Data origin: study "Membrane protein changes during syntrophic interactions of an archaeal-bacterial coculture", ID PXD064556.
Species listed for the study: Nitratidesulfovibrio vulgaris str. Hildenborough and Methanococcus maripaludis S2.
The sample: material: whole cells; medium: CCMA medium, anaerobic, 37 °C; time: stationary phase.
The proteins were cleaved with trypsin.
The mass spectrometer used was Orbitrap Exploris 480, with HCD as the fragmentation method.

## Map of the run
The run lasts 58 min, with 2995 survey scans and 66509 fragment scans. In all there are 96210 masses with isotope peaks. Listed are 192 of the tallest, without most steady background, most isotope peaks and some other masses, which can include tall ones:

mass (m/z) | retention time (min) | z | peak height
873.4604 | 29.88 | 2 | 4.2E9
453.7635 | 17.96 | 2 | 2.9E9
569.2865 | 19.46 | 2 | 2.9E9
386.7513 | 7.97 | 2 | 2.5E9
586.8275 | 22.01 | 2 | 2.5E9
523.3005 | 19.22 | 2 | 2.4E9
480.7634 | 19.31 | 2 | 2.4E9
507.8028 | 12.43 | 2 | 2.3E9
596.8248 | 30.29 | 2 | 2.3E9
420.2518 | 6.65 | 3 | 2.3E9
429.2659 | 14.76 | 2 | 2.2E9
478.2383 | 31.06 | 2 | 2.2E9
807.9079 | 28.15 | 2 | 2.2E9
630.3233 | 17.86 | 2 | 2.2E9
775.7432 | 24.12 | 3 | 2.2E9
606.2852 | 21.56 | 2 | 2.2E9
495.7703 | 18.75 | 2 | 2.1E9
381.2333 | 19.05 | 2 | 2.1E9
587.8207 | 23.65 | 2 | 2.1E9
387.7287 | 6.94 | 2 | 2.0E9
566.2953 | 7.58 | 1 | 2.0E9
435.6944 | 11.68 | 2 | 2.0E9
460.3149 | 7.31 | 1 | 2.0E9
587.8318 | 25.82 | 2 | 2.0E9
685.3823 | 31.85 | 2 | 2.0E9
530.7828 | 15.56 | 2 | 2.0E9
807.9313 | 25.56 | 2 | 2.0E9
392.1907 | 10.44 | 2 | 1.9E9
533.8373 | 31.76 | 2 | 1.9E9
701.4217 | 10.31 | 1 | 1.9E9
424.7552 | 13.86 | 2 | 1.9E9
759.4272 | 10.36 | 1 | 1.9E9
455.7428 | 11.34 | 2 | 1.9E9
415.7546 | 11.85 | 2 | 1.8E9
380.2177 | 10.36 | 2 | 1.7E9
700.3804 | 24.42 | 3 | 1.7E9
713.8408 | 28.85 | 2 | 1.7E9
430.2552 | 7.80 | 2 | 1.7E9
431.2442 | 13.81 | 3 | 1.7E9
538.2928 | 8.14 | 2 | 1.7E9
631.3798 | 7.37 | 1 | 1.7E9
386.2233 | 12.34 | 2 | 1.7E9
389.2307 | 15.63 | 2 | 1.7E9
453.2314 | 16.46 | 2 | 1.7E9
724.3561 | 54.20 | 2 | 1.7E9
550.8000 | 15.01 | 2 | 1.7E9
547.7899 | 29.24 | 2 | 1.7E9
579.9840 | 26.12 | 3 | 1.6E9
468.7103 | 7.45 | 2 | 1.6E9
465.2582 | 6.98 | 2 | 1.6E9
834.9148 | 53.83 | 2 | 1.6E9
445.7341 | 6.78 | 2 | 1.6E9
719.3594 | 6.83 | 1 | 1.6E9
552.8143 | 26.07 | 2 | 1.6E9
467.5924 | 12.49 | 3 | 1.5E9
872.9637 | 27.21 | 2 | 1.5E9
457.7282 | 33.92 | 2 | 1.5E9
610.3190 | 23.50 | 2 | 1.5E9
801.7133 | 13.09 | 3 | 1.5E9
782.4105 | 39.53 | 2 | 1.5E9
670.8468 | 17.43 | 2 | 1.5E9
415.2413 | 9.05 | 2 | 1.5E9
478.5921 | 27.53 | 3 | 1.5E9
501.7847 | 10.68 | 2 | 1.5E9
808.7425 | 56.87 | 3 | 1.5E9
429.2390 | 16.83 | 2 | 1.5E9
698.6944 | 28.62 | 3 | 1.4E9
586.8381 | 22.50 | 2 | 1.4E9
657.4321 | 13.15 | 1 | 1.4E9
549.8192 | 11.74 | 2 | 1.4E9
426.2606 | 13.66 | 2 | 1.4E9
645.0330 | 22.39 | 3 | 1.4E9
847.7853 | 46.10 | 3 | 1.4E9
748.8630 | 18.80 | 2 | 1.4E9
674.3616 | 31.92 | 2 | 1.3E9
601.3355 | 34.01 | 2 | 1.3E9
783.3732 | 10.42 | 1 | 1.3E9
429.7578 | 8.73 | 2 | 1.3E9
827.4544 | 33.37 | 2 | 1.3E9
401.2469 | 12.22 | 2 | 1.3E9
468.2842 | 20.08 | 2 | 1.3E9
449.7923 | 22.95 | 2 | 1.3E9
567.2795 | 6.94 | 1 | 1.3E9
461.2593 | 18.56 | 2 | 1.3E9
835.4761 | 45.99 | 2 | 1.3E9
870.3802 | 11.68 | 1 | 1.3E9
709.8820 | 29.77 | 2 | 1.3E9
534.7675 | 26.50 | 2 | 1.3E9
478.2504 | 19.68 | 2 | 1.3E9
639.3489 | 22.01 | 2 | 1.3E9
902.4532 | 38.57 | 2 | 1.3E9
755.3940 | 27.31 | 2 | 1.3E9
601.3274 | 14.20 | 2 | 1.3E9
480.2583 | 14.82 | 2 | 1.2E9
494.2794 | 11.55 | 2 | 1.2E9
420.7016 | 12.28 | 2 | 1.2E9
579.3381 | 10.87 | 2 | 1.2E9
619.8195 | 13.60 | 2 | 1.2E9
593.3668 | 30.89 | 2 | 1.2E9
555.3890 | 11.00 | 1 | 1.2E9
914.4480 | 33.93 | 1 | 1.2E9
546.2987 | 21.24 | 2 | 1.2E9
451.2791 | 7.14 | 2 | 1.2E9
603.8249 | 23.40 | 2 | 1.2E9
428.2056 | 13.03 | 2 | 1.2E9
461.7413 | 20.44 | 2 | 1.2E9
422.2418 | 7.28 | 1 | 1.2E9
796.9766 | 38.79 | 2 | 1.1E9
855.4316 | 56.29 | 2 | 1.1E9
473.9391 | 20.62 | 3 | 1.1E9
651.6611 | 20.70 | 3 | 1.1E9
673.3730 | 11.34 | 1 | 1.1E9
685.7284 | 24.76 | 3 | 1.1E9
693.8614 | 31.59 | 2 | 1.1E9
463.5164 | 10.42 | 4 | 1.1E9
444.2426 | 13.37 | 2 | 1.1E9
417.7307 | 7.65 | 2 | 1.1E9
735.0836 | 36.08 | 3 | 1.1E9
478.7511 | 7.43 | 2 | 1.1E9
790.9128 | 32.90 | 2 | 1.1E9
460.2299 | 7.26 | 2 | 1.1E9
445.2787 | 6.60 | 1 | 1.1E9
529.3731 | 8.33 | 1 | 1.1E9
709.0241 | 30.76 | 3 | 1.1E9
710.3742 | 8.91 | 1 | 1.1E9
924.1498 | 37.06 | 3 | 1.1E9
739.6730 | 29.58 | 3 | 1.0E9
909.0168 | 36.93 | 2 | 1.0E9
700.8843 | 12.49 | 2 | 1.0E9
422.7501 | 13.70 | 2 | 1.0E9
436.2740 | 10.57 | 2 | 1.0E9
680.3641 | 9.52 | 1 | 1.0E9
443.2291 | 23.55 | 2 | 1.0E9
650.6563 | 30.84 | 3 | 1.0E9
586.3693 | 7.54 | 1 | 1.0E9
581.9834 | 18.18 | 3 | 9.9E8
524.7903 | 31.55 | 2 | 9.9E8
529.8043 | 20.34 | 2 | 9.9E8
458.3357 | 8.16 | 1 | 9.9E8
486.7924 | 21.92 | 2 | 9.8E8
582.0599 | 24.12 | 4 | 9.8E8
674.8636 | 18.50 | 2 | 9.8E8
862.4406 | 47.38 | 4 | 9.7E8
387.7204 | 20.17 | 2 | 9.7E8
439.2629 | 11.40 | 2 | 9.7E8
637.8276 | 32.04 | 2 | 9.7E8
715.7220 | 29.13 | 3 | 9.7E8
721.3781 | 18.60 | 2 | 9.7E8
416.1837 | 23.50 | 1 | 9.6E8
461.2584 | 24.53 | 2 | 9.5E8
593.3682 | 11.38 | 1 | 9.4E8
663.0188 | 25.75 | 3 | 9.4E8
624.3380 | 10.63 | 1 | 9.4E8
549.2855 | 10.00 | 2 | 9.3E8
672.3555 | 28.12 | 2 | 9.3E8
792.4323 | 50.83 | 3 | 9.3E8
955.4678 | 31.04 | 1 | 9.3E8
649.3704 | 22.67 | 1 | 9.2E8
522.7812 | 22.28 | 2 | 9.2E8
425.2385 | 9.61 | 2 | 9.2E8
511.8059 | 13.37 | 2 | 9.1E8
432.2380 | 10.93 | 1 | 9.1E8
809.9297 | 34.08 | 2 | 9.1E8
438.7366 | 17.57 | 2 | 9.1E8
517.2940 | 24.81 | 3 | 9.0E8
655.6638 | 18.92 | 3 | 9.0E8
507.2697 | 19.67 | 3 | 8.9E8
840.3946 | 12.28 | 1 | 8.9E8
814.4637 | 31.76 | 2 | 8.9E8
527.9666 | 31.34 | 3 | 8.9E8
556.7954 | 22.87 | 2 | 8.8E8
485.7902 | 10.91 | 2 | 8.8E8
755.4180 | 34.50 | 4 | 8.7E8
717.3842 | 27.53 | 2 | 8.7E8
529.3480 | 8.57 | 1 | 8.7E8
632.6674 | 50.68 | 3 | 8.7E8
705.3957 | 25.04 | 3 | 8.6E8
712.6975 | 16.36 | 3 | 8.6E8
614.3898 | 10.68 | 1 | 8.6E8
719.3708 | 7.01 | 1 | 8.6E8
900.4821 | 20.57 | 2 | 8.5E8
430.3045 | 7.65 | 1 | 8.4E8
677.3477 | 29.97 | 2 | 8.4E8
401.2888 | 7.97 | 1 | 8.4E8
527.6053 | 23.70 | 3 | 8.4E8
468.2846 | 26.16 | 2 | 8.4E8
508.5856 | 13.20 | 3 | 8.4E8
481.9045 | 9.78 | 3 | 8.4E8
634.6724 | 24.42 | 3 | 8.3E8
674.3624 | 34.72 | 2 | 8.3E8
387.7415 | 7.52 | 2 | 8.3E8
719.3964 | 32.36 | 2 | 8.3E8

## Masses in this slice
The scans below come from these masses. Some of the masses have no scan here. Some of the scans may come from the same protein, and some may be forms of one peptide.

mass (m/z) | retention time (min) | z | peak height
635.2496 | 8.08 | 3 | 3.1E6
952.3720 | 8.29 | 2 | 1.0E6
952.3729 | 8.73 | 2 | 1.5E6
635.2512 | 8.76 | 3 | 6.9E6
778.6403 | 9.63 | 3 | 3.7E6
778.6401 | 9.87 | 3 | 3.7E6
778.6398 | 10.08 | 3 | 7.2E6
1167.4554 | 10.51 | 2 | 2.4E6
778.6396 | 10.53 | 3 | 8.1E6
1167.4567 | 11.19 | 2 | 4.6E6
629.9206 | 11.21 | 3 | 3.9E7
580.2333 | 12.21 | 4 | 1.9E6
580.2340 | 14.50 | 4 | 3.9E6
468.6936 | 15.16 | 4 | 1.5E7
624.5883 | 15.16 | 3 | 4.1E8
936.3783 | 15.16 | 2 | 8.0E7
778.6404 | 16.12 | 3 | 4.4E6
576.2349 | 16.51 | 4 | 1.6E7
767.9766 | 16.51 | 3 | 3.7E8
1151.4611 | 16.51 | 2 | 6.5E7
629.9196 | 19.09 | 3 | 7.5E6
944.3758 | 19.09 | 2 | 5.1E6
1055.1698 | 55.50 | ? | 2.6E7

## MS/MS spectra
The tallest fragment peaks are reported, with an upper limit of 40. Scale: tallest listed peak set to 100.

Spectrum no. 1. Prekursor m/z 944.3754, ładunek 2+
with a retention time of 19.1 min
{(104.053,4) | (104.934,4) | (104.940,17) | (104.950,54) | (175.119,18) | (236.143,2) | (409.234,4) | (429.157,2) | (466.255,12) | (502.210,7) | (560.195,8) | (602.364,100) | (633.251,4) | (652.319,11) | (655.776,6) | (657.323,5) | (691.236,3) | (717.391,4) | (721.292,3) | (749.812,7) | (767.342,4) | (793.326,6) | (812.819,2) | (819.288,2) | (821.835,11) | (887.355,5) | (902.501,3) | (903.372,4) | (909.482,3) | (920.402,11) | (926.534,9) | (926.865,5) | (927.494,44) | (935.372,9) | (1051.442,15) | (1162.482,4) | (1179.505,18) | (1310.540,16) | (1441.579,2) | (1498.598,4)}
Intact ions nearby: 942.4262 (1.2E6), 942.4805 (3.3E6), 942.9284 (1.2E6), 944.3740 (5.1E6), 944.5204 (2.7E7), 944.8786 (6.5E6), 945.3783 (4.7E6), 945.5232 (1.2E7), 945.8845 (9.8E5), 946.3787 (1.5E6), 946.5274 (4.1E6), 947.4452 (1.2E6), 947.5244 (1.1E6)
Labelled peaks:
175.119  y1 +R
409.234  y3 +PH
466.255  y4 +G
652.319  y6 +GE
767.342  y7 +D
1051.442  y9 +M[+15.9949]H
1179.505  y10 +Q
1310.540  y11 +M
655.776  y11++
1441.579  y12 +M
721.292  y12++
1498.598  y13 +G
749.812  y13++
793.326  y14++ +S
821.835  y15++ +G
887.355  y16++ +M
1162.482  y10-NH3
812.819  y15-H2O++
429.157  b6-H2O
560.195  b7-H2O
691.236  b8-H2O
819.288  b9-H2O
935.372  prec-H2O++
104.053  M immonium
Top hit: GGMGSGMMQM[+15.9949]HDGEGPHR
Confidence: 85%
Competing matches: GGMGSGMMQMH[+15.9949]DGEGPHR 15%
These differ only in where the modification sits.

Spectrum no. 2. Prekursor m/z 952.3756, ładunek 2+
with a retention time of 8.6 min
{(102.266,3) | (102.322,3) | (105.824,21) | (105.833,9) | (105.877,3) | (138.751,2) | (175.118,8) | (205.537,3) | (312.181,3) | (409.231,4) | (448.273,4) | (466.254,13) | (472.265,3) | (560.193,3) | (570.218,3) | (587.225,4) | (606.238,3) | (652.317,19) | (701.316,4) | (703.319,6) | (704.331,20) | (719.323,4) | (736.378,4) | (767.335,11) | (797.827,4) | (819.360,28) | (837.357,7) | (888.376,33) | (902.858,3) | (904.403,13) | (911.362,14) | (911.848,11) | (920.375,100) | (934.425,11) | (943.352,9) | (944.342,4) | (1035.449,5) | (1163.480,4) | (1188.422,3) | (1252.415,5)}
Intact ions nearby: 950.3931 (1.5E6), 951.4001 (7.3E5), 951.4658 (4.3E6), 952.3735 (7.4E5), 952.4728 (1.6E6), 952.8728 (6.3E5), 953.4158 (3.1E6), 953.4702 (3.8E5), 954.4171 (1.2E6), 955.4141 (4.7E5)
Labelled peaks:
175.118  y1 +R
312.181  y2 +H
409.231  y3 +P
466.254  y4 +G
652.317  y6 +GE
767.335  y7 +D
904.403  y8 +H
1035.449  y9 +M
1163.480  y10 +Q
1252.415  b12
560.193  b11-H2O++
1188.422  b12-CH4SO
920.375  prec-CH4SO++
943.352  prec-H2O++
Top hit: GGMGSGM[+15.9949]M[+15.9949]QMHDGEGPHR
Confidence: 40%
Competing matches: GGM[+15.9949]GSGM[+15.9949]MQMHDGEGPHR 30%; GGM[+15.9949]GSGMM[+15.9949]QMHDGEGPHR 25%
These differ only in where the modification sits.

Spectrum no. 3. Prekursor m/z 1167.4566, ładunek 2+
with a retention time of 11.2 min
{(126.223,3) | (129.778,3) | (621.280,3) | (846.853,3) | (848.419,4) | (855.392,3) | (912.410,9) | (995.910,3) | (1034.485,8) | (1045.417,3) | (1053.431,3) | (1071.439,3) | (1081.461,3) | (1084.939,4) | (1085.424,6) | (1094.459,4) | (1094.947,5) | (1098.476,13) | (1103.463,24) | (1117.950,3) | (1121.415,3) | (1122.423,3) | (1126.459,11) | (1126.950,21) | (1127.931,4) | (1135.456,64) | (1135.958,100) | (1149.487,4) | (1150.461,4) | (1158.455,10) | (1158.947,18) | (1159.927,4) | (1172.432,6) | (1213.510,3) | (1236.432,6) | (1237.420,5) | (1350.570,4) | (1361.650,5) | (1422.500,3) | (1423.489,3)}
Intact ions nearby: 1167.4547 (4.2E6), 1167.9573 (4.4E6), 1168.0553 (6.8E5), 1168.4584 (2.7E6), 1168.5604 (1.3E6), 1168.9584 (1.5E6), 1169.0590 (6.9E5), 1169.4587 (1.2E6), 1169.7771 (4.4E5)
Labelled peaks:
621.280  y5
855.392  y7 +PH
912.410  y8 +G
1098.476  y10 +GE
1213.510  y11 +D
1350.570  y12 +H
1121.415  b11
1236.432  b12 +D
1422.500  b14 +GE
1084.939  b21++
848.419  y8-CH4SO
1034.485  y10-CH4SO
1081.461  y10-NH3
1172.432  b12-CH4SO
1135.456  prec-CH4SO++
1158.455  prec-H2O++
1158.947  prec-NH3++
1122.423  b11 isotope
1135.958  prec-CH4SO++ isotope
Top hit: GGMGSGMM[+15.9949]QMHDGEGPHRGQNM[+15.9949]
Confidence: 30%
Competing matches: GGMGSGM[+15.9949]MQMHDGEGPHRGQNM[+15.9949] 25%; GGMGSGMMQM[+15.9949]HDGEGPHRGQNM[+15.9949] 25%; GGM[+15.9949]GSGMMQMHDGEGPHRGQNM[+15.9949] 10%
These differ only in where the modification sits.

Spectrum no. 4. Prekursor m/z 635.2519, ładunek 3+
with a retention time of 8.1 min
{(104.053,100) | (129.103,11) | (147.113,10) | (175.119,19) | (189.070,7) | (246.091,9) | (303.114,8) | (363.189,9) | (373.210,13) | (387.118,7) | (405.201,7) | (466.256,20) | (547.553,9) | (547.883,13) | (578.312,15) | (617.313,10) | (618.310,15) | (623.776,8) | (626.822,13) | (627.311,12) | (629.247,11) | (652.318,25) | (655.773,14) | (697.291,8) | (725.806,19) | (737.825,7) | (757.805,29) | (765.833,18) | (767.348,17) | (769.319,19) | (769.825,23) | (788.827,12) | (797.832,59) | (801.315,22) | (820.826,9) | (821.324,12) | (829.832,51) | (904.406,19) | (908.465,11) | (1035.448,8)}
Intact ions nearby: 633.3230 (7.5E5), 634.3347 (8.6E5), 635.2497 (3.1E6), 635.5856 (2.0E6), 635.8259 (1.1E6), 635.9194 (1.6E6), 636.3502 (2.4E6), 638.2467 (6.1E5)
Against scan 1, the neutral mass is about 16.00 Da heavier. Shared peaks include that scan's y1, y4, y6, y7 and y11++. Shifted by that mass, divided by the ion's charge: that scan's y13++ to 757.805, y14++ to 801.315, y15++ to 829.832.
Labelled peaks:
175.119  y1 +R
466.256  y4 +GPH
652.318  y6 +GE
767.348  y7 +D
904.406  y8 +H
1035.448  y9 +M
655.773  y11++ +M[+15.9949]Q
757.805  y13++ +GM[+15.9949]
801.315  y14++ +S
829.832  y15++ +G
246.091  b3 +GGM
303.114  b4 +G
623.776  y11-CH4SO++
725.806  y13-CH4SO++
769.319  y14-CH4SO++
797.832  y15-CH4SO++
820.826  y15-H2O++
821.324  y15-NH3++
629.247  prec-H2O+++
189.070  internal-GM
104.053  M immonium
769.825  y14-CH4SO++ isotope
Top hit: GGMGSGM[+15.9949]M[+15.9949]QMHDGEGPHR
Confidence: 90%
Competing matches: GGMGSGM[+15.9949]MQM[+15.9949]HDGEGPHR 5%
These differ only in where the modification sits.

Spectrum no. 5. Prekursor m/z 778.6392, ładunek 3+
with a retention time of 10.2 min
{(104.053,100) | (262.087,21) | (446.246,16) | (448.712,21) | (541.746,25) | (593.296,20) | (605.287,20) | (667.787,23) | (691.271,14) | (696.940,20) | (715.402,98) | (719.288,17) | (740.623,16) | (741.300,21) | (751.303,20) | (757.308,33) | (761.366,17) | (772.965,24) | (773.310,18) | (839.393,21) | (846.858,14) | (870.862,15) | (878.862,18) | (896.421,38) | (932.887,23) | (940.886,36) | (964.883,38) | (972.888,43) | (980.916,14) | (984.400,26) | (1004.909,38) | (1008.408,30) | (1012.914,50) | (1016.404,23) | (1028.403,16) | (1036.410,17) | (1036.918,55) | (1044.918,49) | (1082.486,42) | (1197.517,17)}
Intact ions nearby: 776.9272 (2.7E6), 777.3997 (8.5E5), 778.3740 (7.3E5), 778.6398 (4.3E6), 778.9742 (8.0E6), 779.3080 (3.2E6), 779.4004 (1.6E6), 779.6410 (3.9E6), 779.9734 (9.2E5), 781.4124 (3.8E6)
Against scan 4, this peptide measures about 430.16 Da heavier. Moved by the same mass, divided by the ion's charge: scan 4's y1 to 605.287 (y5 here), y4 to 896.421 (y8 here), y6 to 1082.486 (y10 here), y7 to 1197.517 (y11 here), y11++ to 870.862 (y15++ here).
Labelled peaks:
605.287  y5
839.393  y7 +PH
896.421  y8 +G
448.712  y8++
1082.486  y10 +GE
541.746  y10++
1197.517  y11 +D
667.787  y12++ +H
741.300  y13++ +M[+15.9949]
870.862  y15++ +MQ
964.883  y17++ +GM
1008.408  y18++ +S
1036.918  y19++ +G
740.623  y20+++ +M[+15.9949]
262.087  b3 +GGM[+15.9949]
932.887  y17-CH4SO++
1028.403  y19-NH3++
757.308  prec-CH4SO+++
772.965  prec-NH3+++
104.053  M immonium
Top hit: GGM[+15.9949]GSGMMQM[+15.9949]HDGEGPHRGQNM
Confidence: 55%
Competing matches: GGM[+15.9949]GSGMM[+15.9949]QMHDGEGPHRGQNM 15%; GGMGSGM[+15.9949]MQM[+15.9949]HDGEGPHRGQNM 10%; GGMGSGMM[+15.9949]QM[+15.9949]HDGEGPHRGQNM 10%
These differ only in where the modification sits.

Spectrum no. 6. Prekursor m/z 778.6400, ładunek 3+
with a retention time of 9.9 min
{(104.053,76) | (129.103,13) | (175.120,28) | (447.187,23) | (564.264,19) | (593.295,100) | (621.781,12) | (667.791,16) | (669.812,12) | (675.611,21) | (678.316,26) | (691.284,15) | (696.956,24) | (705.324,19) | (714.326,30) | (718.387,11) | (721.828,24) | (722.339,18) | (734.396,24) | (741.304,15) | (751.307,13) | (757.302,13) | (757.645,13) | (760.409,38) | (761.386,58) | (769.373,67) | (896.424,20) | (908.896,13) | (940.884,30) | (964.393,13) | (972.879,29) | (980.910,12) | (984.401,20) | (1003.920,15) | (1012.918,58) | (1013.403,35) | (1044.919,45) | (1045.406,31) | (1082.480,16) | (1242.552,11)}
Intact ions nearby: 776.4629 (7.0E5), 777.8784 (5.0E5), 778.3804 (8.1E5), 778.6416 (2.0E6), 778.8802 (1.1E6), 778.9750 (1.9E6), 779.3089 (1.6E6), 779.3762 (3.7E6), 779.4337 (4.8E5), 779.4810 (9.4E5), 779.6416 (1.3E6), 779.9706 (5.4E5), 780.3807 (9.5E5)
Against scan 4, this peptide measures about 430.16 Da heavier. Shifted by that mass, divided by the ion's charge: scan 4's y4 to 896.424 (y8 here), y6 to 1082.480 (y10 here), y13++ to 972.879 (y17++ here), y15++ to 1044.919 (y19++ here).
Labelled peaks:
896.424  y8
1082.480  y10 +GE
667.791  y12++ +HD
741.304  y13++ +M[+15.9949]
972.879  y17++
1044.919  y19++ +GS
940.884  y17-CH4SO++
1012.918  y19-CH4SO++
757.302  prec-CH4SO+++
104.053  M immonium
Top hit: GGMGSGM[+15.9949]MQM[+15.9949]HDGEGPHRGQNM
Confidence: 50%
Competing matches: GGMGSGMM[+15.9949]QM[+15.9949]HDGEGPHRGQNM 35%; GGMGSGM[+15.9949]M[+15.9949]QMHDGEGPHRGQNM 5%
These differ only in where the modification sits.

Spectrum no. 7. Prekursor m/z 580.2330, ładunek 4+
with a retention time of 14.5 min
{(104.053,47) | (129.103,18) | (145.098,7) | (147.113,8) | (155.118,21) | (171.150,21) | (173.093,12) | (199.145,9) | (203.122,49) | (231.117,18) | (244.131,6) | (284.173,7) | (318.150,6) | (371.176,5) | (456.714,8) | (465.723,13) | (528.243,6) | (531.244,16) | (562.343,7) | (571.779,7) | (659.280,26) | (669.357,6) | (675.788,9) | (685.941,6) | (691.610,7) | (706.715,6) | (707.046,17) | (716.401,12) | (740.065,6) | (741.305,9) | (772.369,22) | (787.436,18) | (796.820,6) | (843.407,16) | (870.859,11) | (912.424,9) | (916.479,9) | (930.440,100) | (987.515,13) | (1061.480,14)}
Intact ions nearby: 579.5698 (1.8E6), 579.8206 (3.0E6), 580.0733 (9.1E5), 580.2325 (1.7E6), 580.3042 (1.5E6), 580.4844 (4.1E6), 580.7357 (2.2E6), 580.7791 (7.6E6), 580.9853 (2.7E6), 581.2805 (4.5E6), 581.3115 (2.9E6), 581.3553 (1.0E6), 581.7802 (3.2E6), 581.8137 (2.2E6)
Labelled peaks:
912.424  y8
456.714  y8++
675.788  y12++
741.305  y13++ +M
870.859  y15++ +MQ
691.610  y19+++
796.820  y14-NH3++
104.053  M immonium
Top hit: GGMGSGMMQMHDGEGPHRGQNM[+15.9949]
Confidence: 60%
Probable second peptide in the scan: VMSAIMDEHK (2+), giving y1 147.113, b2 231.117, y2 284.173, b3 318.150, y4 528.243, y6 772.369, y7 843.407, y8 930.440, y9 1061.480

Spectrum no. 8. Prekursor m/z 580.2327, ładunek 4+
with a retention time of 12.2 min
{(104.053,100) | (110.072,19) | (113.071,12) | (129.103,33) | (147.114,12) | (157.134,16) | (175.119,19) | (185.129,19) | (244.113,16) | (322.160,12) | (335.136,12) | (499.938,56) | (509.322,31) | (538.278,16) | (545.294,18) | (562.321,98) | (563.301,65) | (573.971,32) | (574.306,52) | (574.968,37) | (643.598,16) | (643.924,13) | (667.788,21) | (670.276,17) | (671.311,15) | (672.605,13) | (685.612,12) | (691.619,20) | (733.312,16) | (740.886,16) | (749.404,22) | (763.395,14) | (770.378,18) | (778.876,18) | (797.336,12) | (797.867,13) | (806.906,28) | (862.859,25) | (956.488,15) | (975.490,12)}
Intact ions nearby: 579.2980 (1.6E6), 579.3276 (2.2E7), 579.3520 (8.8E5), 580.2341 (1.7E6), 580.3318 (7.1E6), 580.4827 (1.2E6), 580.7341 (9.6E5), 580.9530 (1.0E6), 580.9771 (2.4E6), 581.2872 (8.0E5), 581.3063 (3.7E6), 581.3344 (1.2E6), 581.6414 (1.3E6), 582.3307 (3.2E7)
Labelled peaks:
667.788  y12++
733.312  y13++ +M
797.336  y14++ +Q
862.859  y15++ +M
643.598  y17+++ +GM[+15.9949]
672.605  y18+++ +S
691.619  y19+++ +G
685.612  b20+++
104.053  M immonium
110.072  H immonium
Top hit: GGMGSGM[+15.9949]MQMHDGEGPHRGQNM
Confidence: 45%
Competing matches: GGM[+15.9949]GSGMMQMHDGEGPHRGQNM 40%
These differ only in where the modification sits.

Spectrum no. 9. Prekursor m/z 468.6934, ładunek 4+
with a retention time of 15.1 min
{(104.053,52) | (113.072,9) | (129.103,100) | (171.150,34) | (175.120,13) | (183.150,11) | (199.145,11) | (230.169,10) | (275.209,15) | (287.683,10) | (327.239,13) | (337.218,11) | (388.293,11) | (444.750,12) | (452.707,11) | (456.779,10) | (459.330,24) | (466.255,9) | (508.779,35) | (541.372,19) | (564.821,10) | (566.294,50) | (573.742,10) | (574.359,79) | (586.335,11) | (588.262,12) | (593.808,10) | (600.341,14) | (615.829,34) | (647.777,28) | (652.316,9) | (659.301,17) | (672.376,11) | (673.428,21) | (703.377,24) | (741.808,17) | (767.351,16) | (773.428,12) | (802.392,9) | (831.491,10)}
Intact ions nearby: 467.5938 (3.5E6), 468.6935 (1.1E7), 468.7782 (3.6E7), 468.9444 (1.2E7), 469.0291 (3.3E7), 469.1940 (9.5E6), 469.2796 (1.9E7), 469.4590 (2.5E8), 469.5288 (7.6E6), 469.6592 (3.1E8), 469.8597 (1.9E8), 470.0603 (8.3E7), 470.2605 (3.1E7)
Relative to scan 1, this peptide measures about 15.99 Da lighter. Shared peaks include scan 1's y1, y4, y6 and y7. Shifted by that mass, divided by the ion's charge: that scan's y11++ to 647.777, y13++ to 741.808.
Labelled peaks:
175.120  y1 +R
466.255  y4 +GPH
652.316  y6 +GE
767.351  y7 +D
452.707  y8++ +H
647.777  y11++ +MQM
741.808  y13++ +GM
573.742  y10-NH3++
104.053  M immonium
Top hit: GGMGSGMMQMHDGEGPHR
Confidence: 90%
Probable second peptide in the scan: KVVTIKQDESAVDALKK (4+), giving y2 275.209, b3 327.239, y3 388.293, y4 459.330, b5 541.372, y5 574.359, y6 673.428

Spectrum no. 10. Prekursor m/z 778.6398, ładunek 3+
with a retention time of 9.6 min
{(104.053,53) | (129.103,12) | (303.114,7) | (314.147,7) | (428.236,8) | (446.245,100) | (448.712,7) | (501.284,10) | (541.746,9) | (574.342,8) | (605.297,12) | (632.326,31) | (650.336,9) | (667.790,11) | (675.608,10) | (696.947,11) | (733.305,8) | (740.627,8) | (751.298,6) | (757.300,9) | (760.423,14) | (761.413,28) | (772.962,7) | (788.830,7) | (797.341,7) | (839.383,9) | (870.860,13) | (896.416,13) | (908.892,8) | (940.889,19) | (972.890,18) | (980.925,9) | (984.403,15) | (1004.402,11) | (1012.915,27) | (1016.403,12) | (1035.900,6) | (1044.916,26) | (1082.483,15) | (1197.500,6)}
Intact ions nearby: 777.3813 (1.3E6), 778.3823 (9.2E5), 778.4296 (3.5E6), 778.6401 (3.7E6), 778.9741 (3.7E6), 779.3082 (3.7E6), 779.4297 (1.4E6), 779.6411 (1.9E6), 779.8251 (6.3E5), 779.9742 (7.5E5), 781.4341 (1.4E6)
Relative to scan 4, this peptide measures about 430.16 Da heavier. The peaks in common include that scan's b4. Shifted by that mass, divided by the ion's charge: scan 4's y4 to 896.416 (y8 here), y6 to 1082.483 (y10 here), y7 to 1197.500 (y11 here), y11++ to 870.860 (y15++ here), y13++ to 972.890 (y17++ here).
Labelled peaks:
896.416  y8
448.712  y8++
1082.483  y10 +GE
541.746  y10++
1197.500  y11 +D
667.790  y12++ +H
733.305  y13++ +M
797.341  y14++ +Q
870.860  y15++ +M[+15.9949]
972.890  y17++ +GM[+15.9949]
1016.403  y18++ +S
1044.916  y19++ +G
696.947  y19+++
740.627  y20+++ +M
303.114  b4
1035.900  b20++
788.830  y14-NH3++
940.889  y17-CH4SO++
984.403  y18-CH4SO++
1012.915  y19-CH4SO++
772.962  prec-NH3+++
104.053  M immonium
Top hit: GGMGSGM[+15.9949]M[+15.9949]QMHDGEGPHRGQNM
Confidence: 90%
Competing matches: GGMGSGM[+15.9949]MQM[+15.9949]HDGEGPHRGQNM 5%
These differ only in where the modification sits.

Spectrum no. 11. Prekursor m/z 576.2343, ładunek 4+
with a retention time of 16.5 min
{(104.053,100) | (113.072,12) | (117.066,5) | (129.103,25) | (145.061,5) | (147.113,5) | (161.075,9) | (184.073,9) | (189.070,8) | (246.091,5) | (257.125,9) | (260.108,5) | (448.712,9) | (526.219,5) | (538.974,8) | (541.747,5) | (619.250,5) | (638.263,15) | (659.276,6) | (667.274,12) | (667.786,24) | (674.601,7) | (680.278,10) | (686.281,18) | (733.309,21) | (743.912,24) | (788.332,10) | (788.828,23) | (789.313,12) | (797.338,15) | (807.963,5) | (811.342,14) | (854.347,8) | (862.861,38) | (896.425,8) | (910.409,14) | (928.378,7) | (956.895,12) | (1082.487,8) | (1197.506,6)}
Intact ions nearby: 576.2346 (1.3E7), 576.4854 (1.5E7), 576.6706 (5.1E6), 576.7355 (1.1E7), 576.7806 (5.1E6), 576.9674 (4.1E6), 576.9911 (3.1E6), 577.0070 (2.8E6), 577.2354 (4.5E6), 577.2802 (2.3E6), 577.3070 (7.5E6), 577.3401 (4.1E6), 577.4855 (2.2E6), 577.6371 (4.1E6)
Compared with scan 10, this peptide measures about 31.99 Da lighter. Shared peaks include that scan's y8, y8++, y10, y10++, y11, y12++, y13++ and y14++. Shifted by that mass, divided by the ion's charge: that scan's y17++ to 956.895, y19+++ to 686.281.
Labelled peaks:
896.425  y8
448.712  y8++
1082.487  y10 +GE
541.747  y10++
1197.506  y11 +D
667.786  y12++ +H
733.309  y13++ +M
797.338  y14++ +Q
862.861  y15++ +M
928.378  y16++ +M
619.250  y16+++
956.895  y17++ +G
638.263  y17+++
667.274  y18+++ +S
686.281  y19+++ +G
246.091  b3 +GGM
680.278  b20+++
659.276  y12-NH3++
788.332  y14-H2O++
788.828  y14-NH3++
854.347  y15-NH3++
117.066  internal-GS-CO
145.061  internal-GS
161.075  internal-GM-CO
189.070  internal-GM
260.108  internal-MQ
104.053  M immonium
Top hit: GGMGSGMMQMHDGEGPHRGQNM
Confidence: 99%

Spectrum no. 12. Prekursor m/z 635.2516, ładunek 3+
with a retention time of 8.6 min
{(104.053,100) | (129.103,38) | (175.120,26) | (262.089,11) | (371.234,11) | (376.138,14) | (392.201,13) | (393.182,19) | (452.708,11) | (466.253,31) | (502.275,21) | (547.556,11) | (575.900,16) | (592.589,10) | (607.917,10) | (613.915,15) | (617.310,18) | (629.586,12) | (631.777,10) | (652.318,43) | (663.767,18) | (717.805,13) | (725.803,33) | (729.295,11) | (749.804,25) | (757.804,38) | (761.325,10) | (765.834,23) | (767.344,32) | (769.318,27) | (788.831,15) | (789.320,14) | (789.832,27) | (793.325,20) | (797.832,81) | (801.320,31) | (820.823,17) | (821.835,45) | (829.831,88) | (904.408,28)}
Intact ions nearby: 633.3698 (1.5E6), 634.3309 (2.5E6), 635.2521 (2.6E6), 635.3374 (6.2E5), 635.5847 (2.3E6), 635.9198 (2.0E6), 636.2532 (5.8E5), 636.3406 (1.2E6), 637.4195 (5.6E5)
The same precursor as scan 4. A modification may sit on another residue here, which would move the fragments between the two sites. Recurring here: that scan's y1, y4, y6, y7, y8, y13++, y14++ and y15++.
Labelled peaks:
175.120  y1 +R
466.253  y4 +GPH
652.318  y6 +GE
767.344  y7 +D
904.408  y8 +H
452.708  y8++
663.767  y11++ +M[+15.9949]QM[+15.9949]
729.295  y12++ +M
757.804  y13++ +G
801.320  y14++ +S
829.831  y15++ +G
392.201  y3-NH3
631.777  y11-CH4SO++
725.803  y13-CH4SO++
769.318  y14-CH4SO++
797.832  y15-CH4SO++
820.823  y15-H2O++
613.915  prec-CH4SO+++
104.053  M immonium
Top hit: GGMGSGMM[+15.9949]QM[+15.9949]HDGEGPHR
Confidence: 80%
Competing matches: GGMGSGM[+15.9949]M[+15.9949]QMHDGEGPHR 10%; GGMGSGM[+15.9949]MQM[+15.9949]HDGEGPHR 5%
These differ only in where the modification sits.

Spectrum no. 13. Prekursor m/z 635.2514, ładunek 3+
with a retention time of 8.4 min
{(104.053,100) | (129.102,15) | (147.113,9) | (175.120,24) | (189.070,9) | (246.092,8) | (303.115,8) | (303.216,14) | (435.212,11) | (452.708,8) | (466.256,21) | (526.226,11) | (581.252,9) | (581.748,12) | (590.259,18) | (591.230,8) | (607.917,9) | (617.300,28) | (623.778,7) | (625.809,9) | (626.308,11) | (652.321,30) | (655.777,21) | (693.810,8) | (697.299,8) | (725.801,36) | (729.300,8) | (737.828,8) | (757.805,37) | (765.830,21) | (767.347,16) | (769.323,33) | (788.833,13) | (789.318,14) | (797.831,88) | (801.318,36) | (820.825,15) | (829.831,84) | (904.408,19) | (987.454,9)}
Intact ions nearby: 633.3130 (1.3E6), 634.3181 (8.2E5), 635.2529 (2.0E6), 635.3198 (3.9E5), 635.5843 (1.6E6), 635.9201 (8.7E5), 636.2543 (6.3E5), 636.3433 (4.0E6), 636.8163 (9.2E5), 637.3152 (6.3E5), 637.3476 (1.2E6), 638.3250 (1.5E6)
The same precursor as scan 4 and at about the same time. A modification may sit on another residue here, which would move the fragments between the two sites. Recurring here: scan 4's y4, y6, y7, y8, y11++, y13++, y14++ and y15++.
Labelled peaks:
175.120  y1 +R
466.256  y4 +GPH
652.321  y6 +GE
767.347  y7 +D
904.408  y8 +H
452.708  y8++
526.226  y9++ +M[+15.9949]
590.259  y10++ +Q
655.777  y11++ +M
729.300  y12++ +M[+15.9949]
757.805  y13++ +G
801.318  y14++ +S
829.831  y15++ +G
246.092  b3 +GGM
303.115  b4 +G
581.252  y10-H2O++
581.748  y10-NH3++
623.778  y11-CH4SO++
697.299  y12-CH4SO++
725.801  y13-CH4SO++
769.323  y14-CH4SO++
797.831  y15-CH4SO++
820.825  y15-H2O++
189.070  internal-GM
104.053  M immonium
Top hit: GGMGSGM[+15.9949]MQM[+15.9949]HDGEGPHR
Confidence: 90%
Competing matches: GGMGSGMM[+15.9949]QM[+15.9949]HDGEGPHR 5%
These differ only in where the modification sits.

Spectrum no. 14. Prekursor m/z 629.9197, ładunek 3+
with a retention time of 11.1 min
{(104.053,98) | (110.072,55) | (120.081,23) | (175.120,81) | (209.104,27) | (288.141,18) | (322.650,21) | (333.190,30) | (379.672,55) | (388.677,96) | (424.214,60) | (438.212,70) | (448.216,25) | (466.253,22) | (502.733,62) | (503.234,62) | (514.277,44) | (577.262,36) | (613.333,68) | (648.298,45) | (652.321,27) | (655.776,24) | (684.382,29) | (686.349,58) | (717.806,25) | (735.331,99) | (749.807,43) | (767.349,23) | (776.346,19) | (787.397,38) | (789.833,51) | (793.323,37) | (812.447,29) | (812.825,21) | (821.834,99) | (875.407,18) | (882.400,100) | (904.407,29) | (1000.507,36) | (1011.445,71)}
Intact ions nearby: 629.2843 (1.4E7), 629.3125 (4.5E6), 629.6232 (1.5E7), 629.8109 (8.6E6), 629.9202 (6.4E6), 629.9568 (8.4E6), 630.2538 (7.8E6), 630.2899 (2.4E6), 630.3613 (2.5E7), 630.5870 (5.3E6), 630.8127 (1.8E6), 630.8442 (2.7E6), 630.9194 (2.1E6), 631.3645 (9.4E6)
Same neutral mass as scan 1, in a different charge state, but 8 min earlier. The peaks in common include that scan's y1, y4, y6, y7, y11++, y13++, y14++ and y15++.
Labelled peaks:
175.120  y1 +R
466.253  y4 +GPH
652.321  y6 +GE
767.349  y7 +D
904.407  y8 +H
655.776  y11++ +MQM[+15.9949]
749.807  y13++ +GM
793.323  y14++ +S
821.834  y15++ +G
717.806  y13-CH4SO++
789.833  y15-CH4SO++
812.825  y15-H2O++
104.053  M immonium
110.072  H immonium
Top hit: GGMGSGMMQM[+15.9949]HDGEGPHR
Confidence: 55%
Competing matches: GGMGSGMM[+15.9949]QMHDGEGPHR 45%
These differ only in where the modification sits.
Probable second peptide in the scan: HAAGHTSNVEFSAEDASR (3+), giving b2 209.104, y3 333.190, y4 448.216, y5 577.262, y6 648.298, y7 735.331, b8 776.346, y8 882.400, y9 1011.445

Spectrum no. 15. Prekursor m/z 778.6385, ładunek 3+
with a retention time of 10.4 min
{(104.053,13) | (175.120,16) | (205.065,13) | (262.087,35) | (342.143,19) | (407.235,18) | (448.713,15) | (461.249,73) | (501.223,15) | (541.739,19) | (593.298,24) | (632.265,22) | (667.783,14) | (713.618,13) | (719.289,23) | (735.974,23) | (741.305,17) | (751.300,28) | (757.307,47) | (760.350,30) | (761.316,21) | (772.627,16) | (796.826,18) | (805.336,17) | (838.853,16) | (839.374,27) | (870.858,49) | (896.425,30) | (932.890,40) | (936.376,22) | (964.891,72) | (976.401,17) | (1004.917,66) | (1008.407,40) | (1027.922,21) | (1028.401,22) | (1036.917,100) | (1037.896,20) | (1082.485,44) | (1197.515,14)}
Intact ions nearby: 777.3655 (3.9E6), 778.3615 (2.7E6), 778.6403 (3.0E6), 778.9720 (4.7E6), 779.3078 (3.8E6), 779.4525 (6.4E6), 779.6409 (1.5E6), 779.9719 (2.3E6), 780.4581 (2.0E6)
Same precursor as scan 10. A modification may sit on another residue here, which would move the fragments between the two sites. Recurring here: scan 10's y8, y8++, y10, y10++, y11, y12++ and y15++.
Labelled peaks:
896.425  y8
448.713  y8++
1082.485  y10 +GE
541.739  y10++
1197.515  y11 +D
667.783  y12++ +H
741.305  y13++ +M[+15.9949]
805.336  y14++ +Q
870.858  y15++ +M
936.376  y16++ +M
964.891  y17++ +G
1008.407  y18++ +S
1036.917  y19++ +G
262.087  b3 +GGM[+15.9949]
796.826  y14-NH3++
838.853  y15-CH4SO++
932.890  y17-CH4SO++
976.401  y18-CH4SO++
1004.917  y19-CH4SO++
1027.922  y19-H2O++
1028.401  y19-NH3++
342.143  b5-CH4SO
757.307  prec-CH4SO+++
772.627  prec-H2O+++
205.065  internal-GM[+15.9949]
104.053  M immonium
Top hit: GGM[+15.9949]GSGMMQM[+15.9949]HDGEGPHRGQNM
Confidence: 98%

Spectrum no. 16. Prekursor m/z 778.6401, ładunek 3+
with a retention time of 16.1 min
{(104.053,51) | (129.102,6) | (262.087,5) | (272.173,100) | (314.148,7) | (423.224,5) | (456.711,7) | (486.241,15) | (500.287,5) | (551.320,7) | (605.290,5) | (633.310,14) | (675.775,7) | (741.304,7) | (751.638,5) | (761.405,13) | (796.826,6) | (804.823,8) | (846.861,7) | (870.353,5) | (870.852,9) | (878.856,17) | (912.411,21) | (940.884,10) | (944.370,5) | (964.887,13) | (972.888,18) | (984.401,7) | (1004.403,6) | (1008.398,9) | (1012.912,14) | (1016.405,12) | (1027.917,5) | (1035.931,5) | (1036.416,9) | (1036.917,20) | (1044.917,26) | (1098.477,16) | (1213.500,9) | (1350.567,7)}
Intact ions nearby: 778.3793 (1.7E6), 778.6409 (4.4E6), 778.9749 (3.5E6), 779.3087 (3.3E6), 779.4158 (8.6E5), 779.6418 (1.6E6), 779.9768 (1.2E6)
Same precursor as scan 10, but 6 min later. A modification may sit on another residue here, which would move the fragments between the two sites. Recurring here: that scan's y17++, y18++ and y19++.
Labelled peaks:
912.411  y8
456.711  y8++
1098.477  y10 +GE
1213.500  y11 +D
1350.567  y12 +H
675.775  y12++
741.304  y13++ +M
878.856  y15++ +M[+15.9949]Q
944.370  y16++ +M
972.888  y17++ +G
1016.405  y18++ +S
1044.917  y19++ +G
1027.917  b20++
262.087  y2-H2O
796.826  y14-NH3++
846.861  y15-CH4SO++
870.353  y15-NH3++
940.884  y17-CH4SO++
984.401  y18-CH4SO++
1012.912  y19-CH4SO++
1036.416  y19-NH3++
104.053  M immonium
870.852  y15-NH3++ isotope
1036.917  y19-NH3++ isotope
Top hit: GGMGSGMM[+15.9949]QMHDGEGPHRGQNM[+15.9949]
Confidence: 65%
Competing matches: GGMGSGM[+15.9949]MQMHDGEGPHRGQNM[+15.9949] 15%; GGMGSGMMQM[+15.9949]HDGEGPHRGQNM[+15.9949] 10%; GGM[+15.9949]GSGMMQMHDGEGPHRGQNM[+15.9949] 5%
These differ only in where the modification sits.

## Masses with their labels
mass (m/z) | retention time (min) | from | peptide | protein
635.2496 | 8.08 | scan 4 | GGMGSGM[+15.9949]M[+15.9949]QMHDGEGPHR (site uncertain) | DVU_3384
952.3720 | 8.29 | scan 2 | GGMGSGM[+15.9949]M[+15.9949]QMHDGEGPHR (site uncertain) | DVU_3384
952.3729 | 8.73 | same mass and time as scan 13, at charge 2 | GGMGSGM[+15.9949]MQM[+15.9949]HDGEGPHR (site uncertain) | DVU_3384
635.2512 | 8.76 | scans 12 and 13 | GGMGSGM[+15.9949]MQM[+15.9949]HDGEGPHR (site uncertain) | DVU_3384
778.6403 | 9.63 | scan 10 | GGMGSGM[+15.9949]M[+15.9949]QMHDGEGPHRGQNM (site uncertain) | DVU_3384
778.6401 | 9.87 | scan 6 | GGMGSGM[+15.9949]MQM[+15.9949]HDGEGPHRGQNM (site uncertain) | DVU_3384
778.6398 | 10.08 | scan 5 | GGM[+15.9949]GSGMMQM[+15.9949]HDGEGPHRGQNM (site uncertain) | DVU_3384
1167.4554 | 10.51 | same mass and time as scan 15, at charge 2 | GGM[+15.9949]GSGMMQM[+15.9949]HDGEGPHRGQNM | DVU_3384
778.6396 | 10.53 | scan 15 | GGM[+15.9949]GSGMMQM[+15.9949]HDGEGPHRGQNM | DVU_3384
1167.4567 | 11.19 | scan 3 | GGMGSGMM[+15.9949]QMHDGEGPHRGQNM[+15.9949] (site uncertain) | DVU_3384
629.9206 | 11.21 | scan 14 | GGMGSGMMQM[+15.9949]HDGEGPHR (site uncertain) | DVU_3384
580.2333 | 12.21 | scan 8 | GGMGSGM[+15.9949]MQMHDGEGPHRGQNM (site uncertain) | DVU_3384
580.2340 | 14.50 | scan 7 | GGMGSGMMQMHDGEGPHRGQNM[+15.9949] (uncertain) | DVU_3384, if the peptide is right
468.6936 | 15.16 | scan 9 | GGMGSGMMQMHDGEGPHR | DVU_3384
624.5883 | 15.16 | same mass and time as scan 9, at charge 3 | GGMGSGMMQMHDGEGPHR | DVU_3384
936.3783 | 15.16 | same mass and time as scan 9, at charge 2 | GGMGSGMMQMHDGEGPHR | DVU_3384
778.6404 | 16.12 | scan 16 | GGMGSGMM[+15.9949]QMHDGEGPHRGQNM[+15.9949] (site uncertain) | DVU_3384
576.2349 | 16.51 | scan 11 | GGMGSGMMQMHDGEGPHRGQNM | DVU_3384
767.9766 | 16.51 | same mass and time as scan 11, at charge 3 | GGMGSGMMQMHDGEGPHRGQNM | DVU_3384
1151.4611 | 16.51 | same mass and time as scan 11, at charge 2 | GGMGSGMMQMHDGEGPHRGQNM | DVU_3384
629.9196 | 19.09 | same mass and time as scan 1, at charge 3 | GGMGSGMMQM[+15.9949]HDGEGPHR (site uncertain) | DVU_3384
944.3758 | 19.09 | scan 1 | GGMGSGMMQM[+15.9949]HDGEGPHR (site uncertain) | DVU_3384
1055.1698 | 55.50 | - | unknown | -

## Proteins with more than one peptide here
- Scans 1, 2, 3, 4, 5, 6, 8, 9, 10, 11, 12, 13, 14, 15 and 16: 2 peptides of Zinc resistance-associated protein homolog (DVU_3384, Q725P0, Nitratidesulfovibrio vulgaris). These scans cover residues 152-173 of its 173 residues. Scan 7 may belong here too.